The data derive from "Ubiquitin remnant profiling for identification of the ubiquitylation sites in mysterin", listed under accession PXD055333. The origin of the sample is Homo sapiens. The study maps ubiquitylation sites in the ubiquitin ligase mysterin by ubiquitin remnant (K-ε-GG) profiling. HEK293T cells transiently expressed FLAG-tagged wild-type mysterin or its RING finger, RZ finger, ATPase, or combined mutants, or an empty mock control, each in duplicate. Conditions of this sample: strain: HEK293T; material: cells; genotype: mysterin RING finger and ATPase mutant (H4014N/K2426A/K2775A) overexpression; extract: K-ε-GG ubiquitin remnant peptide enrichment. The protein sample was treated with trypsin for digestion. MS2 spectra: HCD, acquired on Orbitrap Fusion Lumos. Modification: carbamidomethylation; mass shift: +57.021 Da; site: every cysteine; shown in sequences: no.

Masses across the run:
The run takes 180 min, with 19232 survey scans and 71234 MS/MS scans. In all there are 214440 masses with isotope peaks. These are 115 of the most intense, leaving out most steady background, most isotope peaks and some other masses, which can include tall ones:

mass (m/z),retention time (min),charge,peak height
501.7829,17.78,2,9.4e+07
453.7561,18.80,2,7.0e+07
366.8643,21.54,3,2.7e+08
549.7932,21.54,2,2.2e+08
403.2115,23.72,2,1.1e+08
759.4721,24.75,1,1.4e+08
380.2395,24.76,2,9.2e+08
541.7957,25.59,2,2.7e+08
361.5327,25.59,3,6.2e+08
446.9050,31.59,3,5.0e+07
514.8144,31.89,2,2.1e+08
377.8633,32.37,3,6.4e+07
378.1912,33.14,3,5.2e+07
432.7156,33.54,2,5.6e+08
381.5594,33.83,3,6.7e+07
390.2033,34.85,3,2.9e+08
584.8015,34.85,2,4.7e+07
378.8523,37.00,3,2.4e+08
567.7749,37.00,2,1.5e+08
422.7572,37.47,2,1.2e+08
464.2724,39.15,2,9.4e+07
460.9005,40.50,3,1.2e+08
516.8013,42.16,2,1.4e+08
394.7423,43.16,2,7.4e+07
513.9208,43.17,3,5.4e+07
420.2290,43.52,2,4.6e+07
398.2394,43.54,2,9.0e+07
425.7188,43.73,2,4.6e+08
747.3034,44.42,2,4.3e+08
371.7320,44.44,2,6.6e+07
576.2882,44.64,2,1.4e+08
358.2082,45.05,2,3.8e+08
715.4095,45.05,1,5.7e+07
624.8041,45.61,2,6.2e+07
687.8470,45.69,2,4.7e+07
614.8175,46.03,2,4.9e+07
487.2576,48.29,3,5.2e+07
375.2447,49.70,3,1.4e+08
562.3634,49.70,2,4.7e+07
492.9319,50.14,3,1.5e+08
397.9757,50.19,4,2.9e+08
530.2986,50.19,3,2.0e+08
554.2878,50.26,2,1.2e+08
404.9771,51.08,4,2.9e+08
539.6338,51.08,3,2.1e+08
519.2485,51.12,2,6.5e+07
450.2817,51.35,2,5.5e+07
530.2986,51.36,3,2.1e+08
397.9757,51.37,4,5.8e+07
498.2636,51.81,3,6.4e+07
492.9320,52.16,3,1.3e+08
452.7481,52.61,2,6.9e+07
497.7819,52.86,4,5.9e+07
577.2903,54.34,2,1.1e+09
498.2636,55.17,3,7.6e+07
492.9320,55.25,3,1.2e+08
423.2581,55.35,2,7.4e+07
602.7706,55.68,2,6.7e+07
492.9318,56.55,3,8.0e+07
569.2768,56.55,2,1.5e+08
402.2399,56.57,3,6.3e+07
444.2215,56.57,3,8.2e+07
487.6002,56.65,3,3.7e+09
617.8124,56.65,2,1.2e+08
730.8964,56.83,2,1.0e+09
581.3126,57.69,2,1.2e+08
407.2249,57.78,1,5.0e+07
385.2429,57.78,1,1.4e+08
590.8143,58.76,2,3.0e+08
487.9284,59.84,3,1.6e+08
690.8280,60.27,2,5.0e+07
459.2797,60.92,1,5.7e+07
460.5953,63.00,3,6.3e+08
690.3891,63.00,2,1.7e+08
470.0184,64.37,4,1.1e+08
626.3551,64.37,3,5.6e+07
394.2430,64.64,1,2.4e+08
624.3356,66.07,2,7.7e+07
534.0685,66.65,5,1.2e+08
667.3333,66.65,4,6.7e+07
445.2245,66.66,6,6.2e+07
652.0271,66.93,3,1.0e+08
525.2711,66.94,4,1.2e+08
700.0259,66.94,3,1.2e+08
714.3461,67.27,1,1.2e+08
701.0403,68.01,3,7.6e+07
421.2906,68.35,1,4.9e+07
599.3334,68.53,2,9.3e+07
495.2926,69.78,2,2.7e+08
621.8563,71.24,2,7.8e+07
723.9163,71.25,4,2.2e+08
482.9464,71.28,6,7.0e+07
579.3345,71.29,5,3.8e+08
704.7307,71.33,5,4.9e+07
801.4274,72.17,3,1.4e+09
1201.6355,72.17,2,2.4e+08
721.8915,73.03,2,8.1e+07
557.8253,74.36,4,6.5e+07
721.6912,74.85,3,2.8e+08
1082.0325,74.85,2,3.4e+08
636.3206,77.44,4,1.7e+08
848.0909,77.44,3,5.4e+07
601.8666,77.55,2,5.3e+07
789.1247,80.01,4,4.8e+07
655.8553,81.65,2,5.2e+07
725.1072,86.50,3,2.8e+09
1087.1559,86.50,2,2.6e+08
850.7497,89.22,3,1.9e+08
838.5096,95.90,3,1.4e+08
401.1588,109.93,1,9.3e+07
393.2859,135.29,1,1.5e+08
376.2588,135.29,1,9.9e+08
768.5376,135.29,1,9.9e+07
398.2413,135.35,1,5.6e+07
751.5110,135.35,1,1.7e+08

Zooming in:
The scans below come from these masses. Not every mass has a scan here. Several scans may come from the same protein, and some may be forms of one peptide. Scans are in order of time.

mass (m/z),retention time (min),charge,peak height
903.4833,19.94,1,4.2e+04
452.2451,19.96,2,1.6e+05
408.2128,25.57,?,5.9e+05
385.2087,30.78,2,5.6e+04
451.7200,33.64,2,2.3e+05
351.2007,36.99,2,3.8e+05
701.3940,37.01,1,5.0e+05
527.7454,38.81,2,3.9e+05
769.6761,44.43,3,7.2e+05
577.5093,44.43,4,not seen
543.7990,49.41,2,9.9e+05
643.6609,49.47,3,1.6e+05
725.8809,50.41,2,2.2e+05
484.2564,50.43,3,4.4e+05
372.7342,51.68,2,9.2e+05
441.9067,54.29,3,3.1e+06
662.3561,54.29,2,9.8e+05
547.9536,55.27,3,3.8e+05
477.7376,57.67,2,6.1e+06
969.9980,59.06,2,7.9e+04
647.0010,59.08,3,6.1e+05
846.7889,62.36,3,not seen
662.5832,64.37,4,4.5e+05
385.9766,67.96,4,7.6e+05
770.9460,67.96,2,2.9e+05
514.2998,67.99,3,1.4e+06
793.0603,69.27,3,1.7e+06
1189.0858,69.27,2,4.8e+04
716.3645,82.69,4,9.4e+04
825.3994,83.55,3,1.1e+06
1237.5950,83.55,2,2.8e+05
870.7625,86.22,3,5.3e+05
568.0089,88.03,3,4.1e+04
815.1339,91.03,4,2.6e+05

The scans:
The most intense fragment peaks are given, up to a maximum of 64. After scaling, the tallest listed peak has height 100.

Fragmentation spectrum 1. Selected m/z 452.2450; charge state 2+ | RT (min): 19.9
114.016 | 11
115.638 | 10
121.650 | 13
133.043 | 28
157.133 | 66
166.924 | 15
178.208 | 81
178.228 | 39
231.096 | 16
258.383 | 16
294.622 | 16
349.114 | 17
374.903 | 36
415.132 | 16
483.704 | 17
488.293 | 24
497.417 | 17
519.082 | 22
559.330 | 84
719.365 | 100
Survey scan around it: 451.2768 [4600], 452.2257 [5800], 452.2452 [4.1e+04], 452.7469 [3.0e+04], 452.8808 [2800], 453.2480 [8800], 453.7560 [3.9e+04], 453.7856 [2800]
First choice: ALCAK(gg)AR [high, 98%]
From: Serine/threonine-protein phosphatase 4 catalytic subunit (PPP4C, P60510)
What each peak is: {"133.043": "imm. C(cam)", "157.133": "a2", "488.293": "y3", "559.330": "y4", "719.365": "y5"}

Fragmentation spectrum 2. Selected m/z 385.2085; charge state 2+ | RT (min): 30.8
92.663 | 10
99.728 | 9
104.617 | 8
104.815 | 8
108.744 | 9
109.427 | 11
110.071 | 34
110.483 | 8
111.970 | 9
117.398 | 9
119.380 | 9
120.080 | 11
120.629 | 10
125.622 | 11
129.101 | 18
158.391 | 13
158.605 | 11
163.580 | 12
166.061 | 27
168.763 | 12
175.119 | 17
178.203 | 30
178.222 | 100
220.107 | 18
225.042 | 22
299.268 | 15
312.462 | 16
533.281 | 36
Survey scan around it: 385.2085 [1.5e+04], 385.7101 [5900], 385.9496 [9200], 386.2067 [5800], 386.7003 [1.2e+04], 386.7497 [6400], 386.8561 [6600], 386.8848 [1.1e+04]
First choice: unknown

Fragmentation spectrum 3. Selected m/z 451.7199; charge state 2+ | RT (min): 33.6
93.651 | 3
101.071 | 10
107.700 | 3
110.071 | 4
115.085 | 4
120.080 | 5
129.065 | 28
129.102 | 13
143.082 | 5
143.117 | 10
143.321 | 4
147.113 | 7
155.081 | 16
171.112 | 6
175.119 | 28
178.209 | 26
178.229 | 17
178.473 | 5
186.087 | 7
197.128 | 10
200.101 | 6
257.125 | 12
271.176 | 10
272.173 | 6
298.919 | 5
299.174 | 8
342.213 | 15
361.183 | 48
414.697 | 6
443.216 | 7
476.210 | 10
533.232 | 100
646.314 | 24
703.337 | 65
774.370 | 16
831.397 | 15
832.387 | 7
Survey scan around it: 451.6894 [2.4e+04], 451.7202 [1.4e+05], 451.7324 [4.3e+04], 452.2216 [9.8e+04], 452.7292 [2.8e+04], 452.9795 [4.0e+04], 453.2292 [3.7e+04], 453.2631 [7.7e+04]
First choice: AGAGLGDGER [high, 99%]
From: Serrate RNA effector molecule homolog (SRRT, Q9BXP5)
What each peak is: {"101.071": "a2", "129.065": "b2", "143.117": "int GL-CO", "171.112": "int GL", "175.119": "y1", "186.087": "int GAG", "200.101": "b3", "257.125": "b4", "299.174": "int GAGL", "361.183": "y3", "476.210": "y4", "533.232": "y5", "646.314": "y6", "703.337": "y7", "774.370": "y8", "831.397": "y9"}

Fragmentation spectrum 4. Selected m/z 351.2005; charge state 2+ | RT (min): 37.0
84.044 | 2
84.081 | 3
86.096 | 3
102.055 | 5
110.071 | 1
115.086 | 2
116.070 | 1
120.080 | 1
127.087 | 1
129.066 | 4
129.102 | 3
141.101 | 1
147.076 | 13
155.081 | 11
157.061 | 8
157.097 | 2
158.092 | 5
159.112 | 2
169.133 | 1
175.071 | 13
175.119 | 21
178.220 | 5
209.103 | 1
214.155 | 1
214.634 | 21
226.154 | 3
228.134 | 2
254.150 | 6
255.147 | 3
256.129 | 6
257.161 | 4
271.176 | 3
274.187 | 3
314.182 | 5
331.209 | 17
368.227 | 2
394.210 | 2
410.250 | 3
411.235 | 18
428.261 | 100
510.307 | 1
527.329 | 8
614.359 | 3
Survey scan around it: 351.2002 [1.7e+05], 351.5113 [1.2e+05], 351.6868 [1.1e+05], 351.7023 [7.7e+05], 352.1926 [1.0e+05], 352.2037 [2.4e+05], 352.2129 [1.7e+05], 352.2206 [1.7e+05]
First choice: SSVPGVR [fairly high, 95%]
From: Vimentin (VIM, P08670)
What each peak is: {"127.087": "int PG-CO", "129.102": "int GV-CO", "147.076": "a2", "155.081": "int PG", "157.061": "b2-H2O", "157.097": "int GV", "158.092": "y1-NH3", "175.071": "b2", "175.119": "y1", "214.634": "y4^2", "254.150": "int VPG", "256.129": "b3-H2O", "257.161": "y2-NH3", "274.187": "y2", "314.182": "y3-NH3", "331.209": "y3", "410.250": "y4-H2O", "411.235": "y4-NH3", "428.261": "y4", "510.307": "y5-NH3", "527.329": "y5", "614.359": "y6"}

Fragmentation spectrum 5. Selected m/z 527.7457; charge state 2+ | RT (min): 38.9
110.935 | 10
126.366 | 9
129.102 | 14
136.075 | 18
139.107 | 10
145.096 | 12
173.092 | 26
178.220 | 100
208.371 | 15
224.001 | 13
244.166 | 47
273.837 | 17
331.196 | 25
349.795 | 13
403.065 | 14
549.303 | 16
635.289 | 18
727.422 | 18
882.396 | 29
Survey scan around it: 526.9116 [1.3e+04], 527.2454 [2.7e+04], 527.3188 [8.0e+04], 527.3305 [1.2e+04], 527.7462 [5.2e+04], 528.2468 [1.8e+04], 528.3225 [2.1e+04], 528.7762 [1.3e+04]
First choice: TASDMVSTSR [low, 60%]
From: 26S proteasome non-ATPase regulatory subunit 12 (PSMD12, O00232), if the peptide is right
What each peak is: {"145.096": "a2", "173.092": "b2", "549.303": "y5", "882.396": "y8"}

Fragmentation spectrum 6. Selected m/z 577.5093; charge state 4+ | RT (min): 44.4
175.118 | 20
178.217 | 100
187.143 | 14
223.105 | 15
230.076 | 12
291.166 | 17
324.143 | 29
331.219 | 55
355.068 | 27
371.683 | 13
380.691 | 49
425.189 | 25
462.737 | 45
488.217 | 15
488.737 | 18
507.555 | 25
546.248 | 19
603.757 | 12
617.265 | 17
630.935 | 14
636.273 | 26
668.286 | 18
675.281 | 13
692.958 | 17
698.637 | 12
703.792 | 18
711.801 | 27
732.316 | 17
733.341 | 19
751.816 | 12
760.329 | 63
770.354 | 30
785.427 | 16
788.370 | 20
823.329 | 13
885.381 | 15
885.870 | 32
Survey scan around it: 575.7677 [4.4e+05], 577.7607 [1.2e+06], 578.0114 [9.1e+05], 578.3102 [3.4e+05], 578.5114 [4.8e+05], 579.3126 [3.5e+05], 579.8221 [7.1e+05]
First choice: LTWHSYPSEDDDKKDDK(gg)N [low, 50%] / LTWHSYPSEDDDKK(gg)DDKN [very low, 35%] / LTWHSYPSEDDDK(gg)KDDKN [very low, 10%]
The site of the modification is ambiguous.
From: Chromobox protein homolog 1 (CBX1, P83916)
What each peak is (top candidate): {"187.143": "a2", "425.189": "int TWH", "488.737": "y7^2", "546.248": "y8^2", "603.757": "y9^2", "636.273": "y15^3", "668.286": "y10^2", "711.801": "y11^2", "733.341": "y5", "751.816": "y12-NH3^2", "760.329": "y12^2", "770.354": "b6-H2O", "788.370": "b6", "885.381": "y14^2"}

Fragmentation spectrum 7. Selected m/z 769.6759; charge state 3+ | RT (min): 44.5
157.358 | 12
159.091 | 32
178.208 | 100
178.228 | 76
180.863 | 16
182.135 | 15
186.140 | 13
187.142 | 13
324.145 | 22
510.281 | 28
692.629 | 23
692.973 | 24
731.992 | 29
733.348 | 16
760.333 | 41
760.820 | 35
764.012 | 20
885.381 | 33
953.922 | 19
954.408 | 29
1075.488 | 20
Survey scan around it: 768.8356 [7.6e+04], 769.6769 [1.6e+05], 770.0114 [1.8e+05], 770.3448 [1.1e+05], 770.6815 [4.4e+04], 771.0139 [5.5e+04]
First choice: LTWHSYPSEDDDKKDDK(gg)N [low, 40%] / LTWHSYPSEDDDKK(gg)DDKN [very low, 15%]
The site of the modification is ambiguous.
From: Chromobox protein homolog 1 (CBX1, P83916), if the peptide is right
What each peak is (top candidate): {"159.091": "imm. W", "187.142": "a2", "733.348": "y5", "760.333": "y12^2", "764.012": "parent-NH3^3", "885.381": "y14^2", "953.922": "y15^2"}

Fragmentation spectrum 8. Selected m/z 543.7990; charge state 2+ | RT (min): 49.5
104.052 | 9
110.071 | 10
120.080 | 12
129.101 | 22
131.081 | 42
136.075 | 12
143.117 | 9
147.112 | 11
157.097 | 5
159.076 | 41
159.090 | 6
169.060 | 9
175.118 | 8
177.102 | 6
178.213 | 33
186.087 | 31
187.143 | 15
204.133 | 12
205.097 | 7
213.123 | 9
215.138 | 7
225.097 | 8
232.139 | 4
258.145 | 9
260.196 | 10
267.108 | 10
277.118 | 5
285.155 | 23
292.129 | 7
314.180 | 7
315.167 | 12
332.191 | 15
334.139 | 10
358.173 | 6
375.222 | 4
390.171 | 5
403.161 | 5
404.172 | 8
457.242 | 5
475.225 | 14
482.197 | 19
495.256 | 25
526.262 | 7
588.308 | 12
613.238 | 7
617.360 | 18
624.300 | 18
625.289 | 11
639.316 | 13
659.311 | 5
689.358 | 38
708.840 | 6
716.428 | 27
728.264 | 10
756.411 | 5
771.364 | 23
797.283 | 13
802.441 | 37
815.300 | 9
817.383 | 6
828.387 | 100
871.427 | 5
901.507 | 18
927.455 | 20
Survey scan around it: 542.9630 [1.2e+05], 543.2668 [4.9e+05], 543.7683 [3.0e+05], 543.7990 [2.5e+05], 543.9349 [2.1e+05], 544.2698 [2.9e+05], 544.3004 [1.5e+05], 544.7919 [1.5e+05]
First choice: QGVEVK(gg)NAK [low, 45%]
From: Heterogeneous nuclear ribonucleoprotein C-like 3 (HNRNPCL3, B7ZW38), if the peptide is right
What each peak is: {"129.101": "y1-H2O", "147.112": "y1", "169.060": "b2-NH3", "186.087": "b2", "285.155": "b3", "314.180": "y3-H2O", "315.167": "y3-NH3", "332.191": "y3", "495.256": "b5-H2O", "802.441": "y6", "901.507": "y7"}

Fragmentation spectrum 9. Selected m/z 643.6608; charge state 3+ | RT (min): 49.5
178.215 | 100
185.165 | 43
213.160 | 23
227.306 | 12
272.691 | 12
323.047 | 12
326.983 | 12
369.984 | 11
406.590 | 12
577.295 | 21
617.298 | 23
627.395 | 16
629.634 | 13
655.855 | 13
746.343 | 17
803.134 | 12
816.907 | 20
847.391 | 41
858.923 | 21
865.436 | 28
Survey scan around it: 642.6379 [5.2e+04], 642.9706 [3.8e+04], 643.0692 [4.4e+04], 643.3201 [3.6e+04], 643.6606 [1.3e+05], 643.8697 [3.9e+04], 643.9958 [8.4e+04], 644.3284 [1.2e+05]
First choice: VLNDSLTPEIEADRSGGR [low, 60%]
From: Dachshund homolog 1 (DACH1, Q9UI36), if the peptide is right
What each peak is: {"185.165": "a2", "213.160": "b2", "847.391": "y8", "858.923": "y16^2"}

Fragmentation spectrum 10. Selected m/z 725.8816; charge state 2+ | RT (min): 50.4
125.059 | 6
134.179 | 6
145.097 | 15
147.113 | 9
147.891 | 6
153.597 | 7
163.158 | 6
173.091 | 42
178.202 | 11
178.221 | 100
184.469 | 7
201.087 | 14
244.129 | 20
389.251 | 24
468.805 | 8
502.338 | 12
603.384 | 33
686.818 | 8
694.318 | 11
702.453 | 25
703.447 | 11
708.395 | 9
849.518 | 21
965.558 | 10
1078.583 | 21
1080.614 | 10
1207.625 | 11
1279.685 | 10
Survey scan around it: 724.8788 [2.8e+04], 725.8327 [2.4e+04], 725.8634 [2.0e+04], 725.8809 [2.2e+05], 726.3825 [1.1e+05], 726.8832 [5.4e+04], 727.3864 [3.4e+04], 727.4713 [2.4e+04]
First choice: TAAENDFVTLK(gg)K [high, 98%]
From: Keratin, type II cytoskeletal 2 epidermal (KRT2, P35908) (or a close relative), a common contaminant
What each peak is: {"145.097": "a2", "147.113": "y1", "173.091": "b2", "201.087": "int AE", "244.129": "b3", "389.251": "y2", "502.338": "y3", "603.384": "y4", "702.453": "y5", "849.518": "y6", "1078.583": "y8", "1207.625": "y9"}

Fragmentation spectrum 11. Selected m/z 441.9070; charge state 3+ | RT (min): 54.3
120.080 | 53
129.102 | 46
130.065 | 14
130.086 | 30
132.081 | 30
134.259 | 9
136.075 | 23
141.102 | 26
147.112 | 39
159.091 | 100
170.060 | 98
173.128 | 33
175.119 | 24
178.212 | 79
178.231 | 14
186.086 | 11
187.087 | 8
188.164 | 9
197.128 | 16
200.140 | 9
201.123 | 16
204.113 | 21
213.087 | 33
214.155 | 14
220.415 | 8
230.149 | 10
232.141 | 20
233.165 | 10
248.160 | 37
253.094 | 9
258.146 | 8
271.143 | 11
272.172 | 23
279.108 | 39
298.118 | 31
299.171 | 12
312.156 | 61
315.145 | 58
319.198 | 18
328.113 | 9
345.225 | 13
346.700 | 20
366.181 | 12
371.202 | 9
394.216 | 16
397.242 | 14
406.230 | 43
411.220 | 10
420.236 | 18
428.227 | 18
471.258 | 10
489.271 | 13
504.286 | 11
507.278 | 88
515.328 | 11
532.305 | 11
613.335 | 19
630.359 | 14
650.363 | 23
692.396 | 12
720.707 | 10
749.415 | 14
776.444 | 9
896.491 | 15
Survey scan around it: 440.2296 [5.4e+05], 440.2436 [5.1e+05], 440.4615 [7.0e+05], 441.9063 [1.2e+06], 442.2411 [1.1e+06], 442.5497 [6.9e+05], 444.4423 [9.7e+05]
First choice: WQIFK(gg)TSATK [high, 99%]
From: ADP-ribosylation factor-like protein 1 (ARL1, P40616)
What each peak is: {"120.080": "imm. F", "129.102": "y1-H2O", "130.086": "y1-NH3", "147.112": "y1", "159.091": "imm. W", "230.149": "y2-H2O", "248.160": "y2", "298.118": "b2-NH3", "315.145": "b2", "319.198": "y3", "406.230": "y4", "428.227": "b3", "489.271": "y5-H2O", "507.278": "y5", "749.415": "y6", "896.491": "y7"}

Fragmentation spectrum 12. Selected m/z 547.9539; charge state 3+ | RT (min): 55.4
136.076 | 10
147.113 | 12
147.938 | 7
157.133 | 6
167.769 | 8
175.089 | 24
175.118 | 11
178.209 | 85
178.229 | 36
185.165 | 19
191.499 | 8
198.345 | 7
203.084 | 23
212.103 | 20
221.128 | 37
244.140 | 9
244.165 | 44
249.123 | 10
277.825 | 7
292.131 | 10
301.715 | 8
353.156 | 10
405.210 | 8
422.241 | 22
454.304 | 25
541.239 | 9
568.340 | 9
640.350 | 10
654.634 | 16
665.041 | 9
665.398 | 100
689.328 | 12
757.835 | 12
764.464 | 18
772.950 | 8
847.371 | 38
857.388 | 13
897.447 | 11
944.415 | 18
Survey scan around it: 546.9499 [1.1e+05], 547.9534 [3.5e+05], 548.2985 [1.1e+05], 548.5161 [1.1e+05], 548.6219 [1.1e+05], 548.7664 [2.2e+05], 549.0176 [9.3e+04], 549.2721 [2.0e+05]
First choice: MASSMK(gg)QVPNPLPK [high, 99%]
From: Huntingtin-interacting protein 1 (HIP1, O00291)
What each peak is: {"147.113": "y1", "175.089": "a2", "203.084": "b2", "244.165": "y2", "422.241": "int PNPL", "454.304": "y4", "568.340": "y5", "665.398": "y6", "764.464": "y7"}

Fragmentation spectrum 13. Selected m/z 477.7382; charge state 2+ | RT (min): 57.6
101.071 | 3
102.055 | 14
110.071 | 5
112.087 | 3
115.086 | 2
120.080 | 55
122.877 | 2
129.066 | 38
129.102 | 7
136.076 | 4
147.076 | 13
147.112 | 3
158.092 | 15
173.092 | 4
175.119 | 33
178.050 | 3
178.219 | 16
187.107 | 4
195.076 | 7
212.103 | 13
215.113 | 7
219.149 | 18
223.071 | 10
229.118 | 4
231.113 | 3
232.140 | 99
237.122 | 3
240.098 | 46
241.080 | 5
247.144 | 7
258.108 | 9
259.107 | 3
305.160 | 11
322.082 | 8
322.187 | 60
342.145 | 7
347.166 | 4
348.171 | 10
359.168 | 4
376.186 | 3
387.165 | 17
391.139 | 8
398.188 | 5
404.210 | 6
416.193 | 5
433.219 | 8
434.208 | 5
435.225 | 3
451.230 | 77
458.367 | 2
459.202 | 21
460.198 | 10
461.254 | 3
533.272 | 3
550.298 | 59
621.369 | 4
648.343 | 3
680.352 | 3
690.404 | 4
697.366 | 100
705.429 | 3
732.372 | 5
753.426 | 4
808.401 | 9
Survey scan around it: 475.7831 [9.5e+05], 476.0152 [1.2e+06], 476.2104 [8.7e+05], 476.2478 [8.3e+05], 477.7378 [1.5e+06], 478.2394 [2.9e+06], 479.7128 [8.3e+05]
First choice: EQFVEFR [fairly high, 95%]
From: Calumenin (CALU, O43852)
What each peak is: {"101.071": "imm. Q", "102.055": "a1", "112.087": "imm. R-NH3", "120.080": "imm. F", "158.092": "y1-NH3", "175.119": "y1", "219.149": "int FV-CO", "229.118": "int VE", "240.098": "b2-H2O", "241.080": "b2-NH3", "247.144": "int FV", "258.108": "b2", "305.160": "y2-NH3", "322.187": "y2", "376.186": "int FVE", "387.165": "b3-H2O", "404.210": "y6-H2O^2", "433.219": "y3-H2O", "451.230": "y3", "533.272": "y4-NH3", "550.298": "y4", "697.366": "y5", "808.401": "y6-NH3"}

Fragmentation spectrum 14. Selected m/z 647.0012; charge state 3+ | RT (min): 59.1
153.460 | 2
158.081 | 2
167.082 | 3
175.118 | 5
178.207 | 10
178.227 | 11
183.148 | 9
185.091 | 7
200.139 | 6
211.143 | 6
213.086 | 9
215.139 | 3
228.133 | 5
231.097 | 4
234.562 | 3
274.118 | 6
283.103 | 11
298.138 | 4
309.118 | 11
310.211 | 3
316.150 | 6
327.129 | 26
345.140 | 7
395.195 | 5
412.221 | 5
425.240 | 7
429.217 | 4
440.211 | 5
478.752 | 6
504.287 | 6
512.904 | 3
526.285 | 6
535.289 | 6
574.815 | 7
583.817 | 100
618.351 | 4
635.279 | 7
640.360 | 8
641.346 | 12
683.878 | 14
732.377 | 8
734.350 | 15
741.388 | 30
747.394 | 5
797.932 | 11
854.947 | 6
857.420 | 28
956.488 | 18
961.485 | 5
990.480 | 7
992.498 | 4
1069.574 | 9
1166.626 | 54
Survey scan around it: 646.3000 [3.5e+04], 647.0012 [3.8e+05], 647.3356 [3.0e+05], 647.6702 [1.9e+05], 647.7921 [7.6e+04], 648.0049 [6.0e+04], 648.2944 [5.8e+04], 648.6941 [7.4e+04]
First choice: ETNLDSLPLVDTHSK(gg)R [high, 99%]
From: Vimentin (VIM, P08670)
What each peak is: {"175.118": "y1", "183.148": "int LP-CO", "200.139": "int NL-CO", "211.143": "int LP", "213.086": "b2-H2O", "228.133": "int NL", "231.097": "b2", "298.138": "int LDS-H2O", "310.211": "int PLV", "316.150": "int LDS", "327.129": "b3-H2O", "345.140": "b3", "425.240": "int PLVD", "429.217": "y6^2", "440.211": "b4-H2O", "478.752": "y7^2", "504.287": "y3", "526.285": "y8-H2O^2", "535.289": "y8^2", "574.815": "y9-H2O^2", "583.817": "y9^2", "640.360": "y10^2", "641.346": "y4", "683.878": "y11^2", "732.377": "y12-H2O^2", "741.388": "y12^2", "797.932": "y13^2", "854.947": "y14^2", "857.420": "y6", "956.488": "y7", "1069.574": "y8", "1166.626": "y9"}

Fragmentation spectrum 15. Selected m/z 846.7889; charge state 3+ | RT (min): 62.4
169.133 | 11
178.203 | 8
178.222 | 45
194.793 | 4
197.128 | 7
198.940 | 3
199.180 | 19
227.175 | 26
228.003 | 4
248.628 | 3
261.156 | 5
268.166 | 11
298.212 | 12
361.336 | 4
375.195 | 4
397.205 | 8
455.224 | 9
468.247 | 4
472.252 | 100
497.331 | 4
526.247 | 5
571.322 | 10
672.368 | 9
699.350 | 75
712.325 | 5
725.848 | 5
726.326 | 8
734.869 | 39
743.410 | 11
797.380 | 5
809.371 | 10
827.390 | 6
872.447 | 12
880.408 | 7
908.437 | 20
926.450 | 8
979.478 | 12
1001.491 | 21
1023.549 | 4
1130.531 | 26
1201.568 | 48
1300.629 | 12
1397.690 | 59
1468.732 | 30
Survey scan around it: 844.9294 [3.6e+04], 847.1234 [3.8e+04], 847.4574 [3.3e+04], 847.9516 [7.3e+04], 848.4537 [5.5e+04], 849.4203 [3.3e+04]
First choice: (ac)-MATLKEKLIAPVAEEEATVPNNK [high, 98%]
From: L-lactate dehydrogenase B chain (LDHB, P07195)
What each peak is: {"169.133": "int PV-CO", "197.128": "int PV", "199.180": "int LI-CO", "227.175": "int LI", "261.156": "y2", "268.166": "int APV", "298.212": "int LIA", "375.195": "y3", "455.224": "y4-NH3", "472.252": "y4", "571.322": "y5", "672.368": "y6", "699.350": "y13^2", "734.869": "y14^2", "743.410": "y7", "872.447": "y8", "1001.491": "y9", "1130.531": "y10", "1201.568": "y11", "1300.629": "y12", "1397.690": "y13", "1468.732": "y14"}

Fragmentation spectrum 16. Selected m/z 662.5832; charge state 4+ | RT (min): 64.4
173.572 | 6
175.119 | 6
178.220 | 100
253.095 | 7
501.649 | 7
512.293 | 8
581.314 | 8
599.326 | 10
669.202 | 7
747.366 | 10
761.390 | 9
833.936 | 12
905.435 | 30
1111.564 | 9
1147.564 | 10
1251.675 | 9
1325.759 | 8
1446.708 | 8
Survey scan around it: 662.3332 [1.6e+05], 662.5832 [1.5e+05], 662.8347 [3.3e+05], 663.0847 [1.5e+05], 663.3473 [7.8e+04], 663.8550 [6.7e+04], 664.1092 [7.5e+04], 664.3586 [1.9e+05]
First choice: RQVQSLTCEVDALK(gg)GTNESLER [fairly high, 90%]
From: Vimentin (VIM, P08670)
What each peak is: {"175.119": "y1", "512.293": "b4", "581.314": "b5-H2O", "599.326": "b5", "747.366": "y6", "905.435": "y8", "1147.564": "y9", "1446.708": "y12"}

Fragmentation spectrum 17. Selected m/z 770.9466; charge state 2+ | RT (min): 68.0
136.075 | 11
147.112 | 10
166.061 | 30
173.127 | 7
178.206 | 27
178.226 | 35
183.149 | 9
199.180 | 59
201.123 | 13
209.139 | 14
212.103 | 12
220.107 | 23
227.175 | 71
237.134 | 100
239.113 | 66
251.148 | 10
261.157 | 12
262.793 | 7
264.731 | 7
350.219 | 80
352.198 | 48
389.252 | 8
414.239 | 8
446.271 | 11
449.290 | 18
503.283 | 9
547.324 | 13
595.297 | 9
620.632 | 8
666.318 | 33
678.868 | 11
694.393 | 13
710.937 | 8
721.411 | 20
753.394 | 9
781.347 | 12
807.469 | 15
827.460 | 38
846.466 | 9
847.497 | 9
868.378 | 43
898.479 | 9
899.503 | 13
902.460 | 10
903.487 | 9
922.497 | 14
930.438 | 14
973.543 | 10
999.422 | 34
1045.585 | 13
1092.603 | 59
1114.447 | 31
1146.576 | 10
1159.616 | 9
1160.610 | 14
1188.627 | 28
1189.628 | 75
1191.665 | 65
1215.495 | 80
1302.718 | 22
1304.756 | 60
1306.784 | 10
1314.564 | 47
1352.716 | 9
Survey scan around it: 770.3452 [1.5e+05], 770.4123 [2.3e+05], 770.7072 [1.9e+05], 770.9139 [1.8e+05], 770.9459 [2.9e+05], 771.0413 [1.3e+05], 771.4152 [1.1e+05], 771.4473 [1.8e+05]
First choice: VHLVGIDIFTGK(gg)K [fairly high, 85%] / VHLVGIDIFTGKK(gg) [very low, 15%]
The site of the modification is ambiguous.
From: Eukaryotic translation initiation factor 5A-1 (EIF5A, P63241) (or a close relative)
What each peak is (top candidate): {"147.112": "y1", "209.139": "a2", "237.134": "b2", "350.219": "b3", "389.252": "y2", "446.271": "y3", "449.290": "b4", "547.324": "y4", "694.393": "y5", "721.411": "y12^2", "807.469": "y6", "847.497": "b8", "922.497": "y7", "1092.603": "y9", "1191.665": "y10", "1304.756": "y11"}

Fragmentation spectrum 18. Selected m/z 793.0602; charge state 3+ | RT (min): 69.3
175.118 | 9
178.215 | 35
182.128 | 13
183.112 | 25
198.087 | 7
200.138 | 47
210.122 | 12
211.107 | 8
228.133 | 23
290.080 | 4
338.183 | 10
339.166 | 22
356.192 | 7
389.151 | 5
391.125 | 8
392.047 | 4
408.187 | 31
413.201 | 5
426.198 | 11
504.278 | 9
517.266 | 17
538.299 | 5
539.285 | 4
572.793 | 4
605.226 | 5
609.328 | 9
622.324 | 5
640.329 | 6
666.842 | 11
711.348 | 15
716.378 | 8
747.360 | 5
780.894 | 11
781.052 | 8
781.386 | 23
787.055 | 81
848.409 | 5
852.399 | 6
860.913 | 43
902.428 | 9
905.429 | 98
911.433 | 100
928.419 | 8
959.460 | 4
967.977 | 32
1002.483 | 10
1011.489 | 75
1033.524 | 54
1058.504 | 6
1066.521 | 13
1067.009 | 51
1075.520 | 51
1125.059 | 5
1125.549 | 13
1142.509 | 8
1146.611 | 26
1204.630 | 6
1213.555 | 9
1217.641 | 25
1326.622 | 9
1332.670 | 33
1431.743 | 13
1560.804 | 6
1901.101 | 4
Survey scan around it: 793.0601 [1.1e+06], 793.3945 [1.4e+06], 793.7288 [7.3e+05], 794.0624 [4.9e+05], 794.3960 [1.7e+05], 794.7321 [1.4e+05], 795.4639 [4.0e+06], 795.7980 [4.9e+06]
Against scan 16, the neutral mass is about 270.14 Da lighter. Recurring here: that scan's y1, y6 and y8.
First choice: QVQSLTCEVDALKGTNESLER [high, 99%]
From: Vimentin (VIM, P08670)
What each peak is: {"175.118": "y1", "200.138": "a2", "210.122": "b2-H2O", "211.107": "b2-NH3", "228.133": "b2", "290.080": "int CE", "338.183": "b3-H2O", "339.166": "b3-NH3", "356.192": "b3", "389.151": "int CEV", "391.125": "int TCE", "426.198": "b4-NH3", "504.278": "y4", "517.266": "y9^2", "538.299": "b5-H2O", "539.285": "b5-NH3", "609.328": "y11^2", "640.329": "b6-NH3", "666.842": "y12^2", "716.378": "y13^2", "747.360": "y6", "780.894": "y14^2", "787.055": "parent-H2O^3", "848.409": "y7", "852.399": "y15-NH3^2", "860.913": "y15^2", "902.428": "y16-H2O^2", "905.429": "y8", "911.433": "y16^2", "928.419": "b8-H2O", "959.460": "y17-NH3^2", "967.977": "y17^2", "1002.483": "y18-H2O^2", "1011.489": "y18^2", "1033.524": "y9", "1066.521": "y19-H2O^2", "1067.009": "y19-NH3^2", "1075.520": "y19^2", "1125.059": "y20^2", "1142.509": "b10-H2O", "1146.611": "y10", "1213.555": "b11-H2O", "1217.641": "y11", "1326.622": "b12-H2O", "1332.670": "y12", "1431.743": "y13"}

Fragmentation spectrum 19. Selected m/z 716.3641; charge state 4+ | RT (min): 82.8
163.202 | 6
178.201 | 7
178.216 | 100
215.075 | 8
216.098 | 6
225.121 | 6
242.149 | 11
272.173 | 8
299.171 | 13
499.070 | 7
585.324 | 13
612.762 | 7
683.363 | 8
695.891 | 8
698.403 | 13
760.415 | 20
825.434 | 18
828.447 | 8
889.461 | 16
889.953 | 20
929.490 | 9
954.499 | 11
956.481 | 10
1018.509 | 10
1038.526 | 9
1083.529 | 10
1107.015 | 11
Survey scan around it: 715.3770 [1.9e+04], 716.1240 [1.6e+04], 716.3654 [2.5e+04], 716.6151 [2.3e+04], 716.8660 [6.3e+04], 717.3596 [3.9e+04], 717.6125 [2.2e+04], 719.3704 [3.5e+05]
First choice: KVEEVLEEEEEEYVVEK(gg)VLDRR [fairly high, 90%]
From: Chromobox protein homolog 1 (CBX1, P83916)
What each peak is: {"585.324": "b5", "695.891": "y10^2", "698.403": "b6", "760.415": "y11^2", "889.461": "y13^2", "956.481": "b8", "1018.509": "y15^2"}

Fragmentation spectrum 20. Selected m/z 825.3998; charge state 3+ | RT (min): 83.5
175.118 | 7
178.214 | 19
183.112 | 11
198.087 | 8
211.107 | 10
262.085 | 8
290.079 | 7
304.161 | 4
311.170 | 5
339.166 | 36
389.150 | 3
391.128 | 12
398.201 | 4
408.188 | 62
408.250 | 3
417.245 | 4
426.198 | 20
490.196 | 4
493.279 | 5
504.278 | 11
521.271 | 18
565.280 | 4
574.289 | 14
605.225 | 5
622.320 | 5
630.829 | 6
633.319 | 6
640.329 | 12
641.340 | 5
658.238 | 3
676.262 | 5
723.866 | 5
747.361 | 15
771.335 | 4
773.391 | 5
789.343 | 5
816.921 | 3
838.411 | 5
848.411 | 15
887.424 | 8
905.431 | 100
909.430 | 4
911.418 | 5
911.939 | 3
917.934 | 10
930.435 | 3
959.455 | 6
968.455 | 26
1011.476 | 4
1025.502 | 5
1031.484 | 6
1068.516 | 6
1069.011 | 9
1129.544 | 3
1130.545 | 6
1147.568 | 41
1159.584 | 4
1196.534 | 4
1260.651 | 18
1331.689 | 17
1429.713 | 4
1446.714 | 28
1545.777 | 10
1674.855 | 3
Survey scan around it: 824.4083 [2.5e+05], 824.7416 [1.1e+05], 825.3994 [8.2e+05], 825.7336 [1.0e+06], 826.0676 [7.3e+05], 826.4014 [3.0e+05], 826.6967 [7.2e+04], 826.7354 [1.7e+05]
Against scan 18, this peptide measures about 97.02 Da heavier. Recurring here: that scan's y1, y4, y6, y7 and y8.
First choice: (pyro)-QVQSLTCEVDALK(gg)GTNESLER [high, 99%]
From: Vimentin (VIM, P08670)
What each peak is: {"175.118": "y1", "183.112": "a2", "211.107": "b2", "262.085": "int TC", "290.079": "int CE", "304.161": "y2", "311.170": "a3", "339.166": "b3", "389.150": "int CEV", "391.128": "int TCE", "398.201": "a4", "408.188": "b4-H2O", "417.245": "y3", "426.198": "b4", "490.196": "int TCEV", "504.278": "y4", "521.271": "b5-H2O", "565.280": "y9-H2O^2", "574.289": "y9^2", "622.320": "b6-H2O", "630.829": "y10^2", "633.319": "y5", "640.329": "b6", "723.866": "y12^2", "747.361": "y6", "773.391": "y13^2", "848.411": "y7", "887.424": "y8-H2O", "905.431": "y8", "917.934": "y15^2", "959.455": "y16-H2O^2", "968.455": "y16^2", "1068.516": "y18^2", "1069.011": "y18^2 M+1", "1130.545": "y9-NH3", "1147.568": "y9", "1196.534": "b11-H2O", "1260.651": "y10", "1331.689": "y11", "1446.714": "y12", "1545.777": "y13"}

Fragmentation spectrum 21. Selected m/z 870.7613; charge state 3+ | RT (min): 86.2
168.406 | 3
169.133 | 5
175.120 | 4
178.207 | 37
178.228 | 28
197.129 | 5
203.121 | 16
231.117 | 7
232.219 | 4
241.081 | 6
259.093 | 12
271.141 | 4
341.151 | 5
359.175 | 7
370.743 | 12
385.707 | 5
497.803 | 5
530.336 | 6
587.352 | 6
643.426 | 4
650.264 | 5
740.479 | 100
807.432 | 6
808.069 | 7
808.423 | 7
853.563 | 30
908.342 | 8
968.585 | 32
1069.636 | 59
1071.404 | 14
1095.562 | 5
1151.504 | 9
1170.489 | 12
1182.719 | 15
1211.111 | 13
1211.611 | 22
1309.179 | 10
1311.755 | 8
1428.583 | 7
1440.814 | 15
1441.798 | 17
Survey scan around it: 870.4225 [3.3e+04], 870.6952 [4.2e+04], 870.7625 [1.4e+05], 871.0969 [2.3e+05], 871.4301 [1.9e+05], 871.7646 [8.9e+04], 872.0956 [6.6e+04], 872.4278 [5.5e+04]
First choice: MVQQCCTYVEEITDLPIK(gg)LR [high, 99%]
From: 26S proteasome non-ATPase regulatory subunit 12 (PSMD12, O00232)
What each peak is: {"175.120": "y1", "203.121": "a2", "231.117": "b2", "241.081": "int EE-H2O", "259.093": "int EE", "359.175": "b3", "370.743": "y5^2", "530.336": "y3", "643.426": "y4", "740.479": "y5", "853.563": "y6", "908.342": "b7", "968.585": "y7", "1069.636": "y8", "1071.404": "b8", "1170.489": "b9", "1182.719": "y9", "1311.755": "y10", "1440.814": "y11"}

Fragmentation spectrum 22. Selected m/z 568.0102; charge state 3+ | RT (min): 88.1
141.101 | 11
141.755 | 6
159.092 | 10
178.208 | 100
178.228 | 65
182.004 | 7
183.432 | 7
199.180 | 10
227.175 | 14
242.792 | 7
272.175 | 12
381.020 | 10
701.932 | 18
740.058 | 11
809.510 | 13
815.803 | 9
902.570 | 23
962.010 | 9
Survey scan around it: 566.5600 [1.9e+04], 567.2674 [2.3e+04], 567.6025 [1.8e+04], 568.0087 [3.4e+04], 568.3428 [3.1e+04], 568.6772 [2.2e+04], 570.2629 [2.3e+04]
First choice: unassigned

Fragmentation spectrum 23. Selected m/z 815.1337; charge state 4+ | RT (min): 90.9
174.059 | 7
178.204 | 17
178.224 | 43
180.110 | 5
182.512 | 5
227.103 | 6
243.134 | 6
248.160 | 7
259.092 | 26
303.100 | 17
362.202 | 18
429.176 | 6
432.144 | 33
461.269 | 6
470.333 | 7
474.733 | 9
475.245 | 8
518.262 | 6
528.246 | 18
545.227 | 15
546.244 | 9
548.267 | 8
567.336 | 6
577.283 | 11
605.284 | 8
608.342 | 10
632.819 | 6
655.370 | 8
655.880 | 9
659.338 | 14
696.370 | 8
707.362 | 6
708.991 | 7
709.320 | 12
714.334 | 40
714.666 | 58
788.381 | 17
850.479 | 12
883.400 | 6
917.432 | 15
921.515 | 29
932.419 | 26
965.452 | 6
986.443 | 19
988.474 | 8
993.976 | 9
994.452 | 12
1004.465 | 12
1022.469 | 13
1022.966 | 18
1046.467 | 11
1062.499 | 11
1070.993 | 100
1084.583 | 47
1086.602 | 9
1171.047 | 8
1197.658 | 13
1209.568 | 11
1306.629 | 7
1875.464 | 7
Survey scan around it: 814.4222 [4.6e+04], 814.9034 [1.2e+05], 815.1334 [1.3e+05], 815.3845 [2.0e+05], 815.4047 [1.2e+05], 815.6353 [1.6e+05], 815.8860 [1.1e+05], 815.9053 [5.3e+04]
First choice: unassigned

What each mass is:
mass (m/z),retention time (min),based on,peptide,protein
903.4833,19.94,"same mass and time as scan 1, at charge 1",ALCAK(gg)AR,PPP4C
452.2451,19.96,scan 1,ALCAK(gg)AR,PPP4C
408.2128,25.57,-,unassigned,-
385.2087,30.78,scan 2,unassigned,-
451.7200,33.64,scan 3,AGAGLGDGER,SRRT
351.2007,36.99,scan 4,SSVPGVR,VIM
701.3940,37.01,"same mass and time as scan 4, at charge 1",SSVPGVR,VIM
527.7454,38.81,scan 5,TASDMVSTSR (uncertain),"PSMD12, if the peptide is right"
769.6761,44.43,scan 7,LTWHSYPSEDDDKKDDK(gg)N (only a guess),"CBX1, if the peptide is right"
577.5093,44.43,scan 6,LTWHSYPSEDDDKKDDK(gg)N (site uncertain),CBX1
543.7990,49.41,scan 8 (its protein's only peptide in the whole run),QGVEVK(gg)NAK (only a guess),"HNRNPCL3, if the peptide is right (rests on one peptide)"
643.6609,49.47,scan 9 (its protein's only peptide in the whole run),VLNDSLTPEIEADRSGGR (uncertain),"DACH1, if the peptide is right (rests on one peptide)"
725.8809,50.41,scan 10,TAAENDFVTLK(gg)K,"KRT2 (or a close relative), a contaminant"
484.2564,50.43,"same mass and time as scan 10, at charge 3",TAAENDFVTLK(gg)K,"KRT2 (or a close relative), a contaminant"
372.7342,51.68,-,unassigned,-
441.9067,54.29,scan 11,WQIFK(gg)TSATK,ARL1
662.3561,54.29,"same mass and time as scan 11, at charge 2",WQIFK(gg)TSATK,ARL1
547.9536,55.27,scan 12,MASSMK(gg)QVPNPLPK,HIP1
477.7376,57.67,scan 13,EQFVEFR,CALU
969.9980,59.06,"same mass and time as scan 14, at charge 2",ETNLDSLPLVDTHSK(gg)R,VIM
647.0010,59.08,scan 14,ETNLDSLPLVDTHSK(gg)R,VIM
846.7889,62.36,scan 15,(ac)-MATLKEKLIAPVAEEEATVPNNK,LDHB
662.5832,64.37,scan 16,RQVQSLTCEVDALK(gg)GTNESLER,VIM
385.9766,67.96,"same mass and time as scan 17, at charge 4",VHLVGIDIFTGK(gg)K (site uncertain),EIF5A (or a close relative)
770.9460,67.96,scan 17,VHLVGIDIFTGK(gg)K (site uncertain),EIF5A (or a close relative)
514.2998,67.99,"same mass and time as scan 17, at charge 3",VHLVGIDIFTGK(gg)K (site uncertain),EIF5A (or a close relative)
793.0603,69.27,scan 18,QVQSLTCEVDALKGTNESLER,VIM
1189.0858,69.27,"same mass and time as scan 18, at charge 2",QVQSLTCEVDALKGTNESLER,VIM
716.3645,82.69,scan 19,KVEEVLEEEEEEYVVEK(gg)VLDRR,CBX1
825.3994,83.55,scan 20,(pyro)-QVQSLTCEVDALK(gg)GTNESLER,VIM
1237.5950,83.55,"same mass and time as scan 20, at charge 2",(pyro)-QVQSLTCEVDALK(gg)GTNESLER,VIM
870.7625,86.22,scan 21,MVQQCCTYVEEITDLPIK(gg)LR,PSMD12
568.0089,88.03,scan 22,unassigned,-
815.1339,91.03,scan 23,unassigned,-

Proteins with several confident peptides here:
- Scans 4, 14, 16, 18 and 20: 4 peptides of Vimentin (VIM, P08670). These scans cover residues 72-78, 321-342 and 425-440 of its 466 residues.
- Scans 6 and 19: 2 peptides of Chromobox protein homolog 1 (CBX1, P83916). These scans cover residues 9-30 and 168-185 of its 185 residues. Scan 7 may belong here too.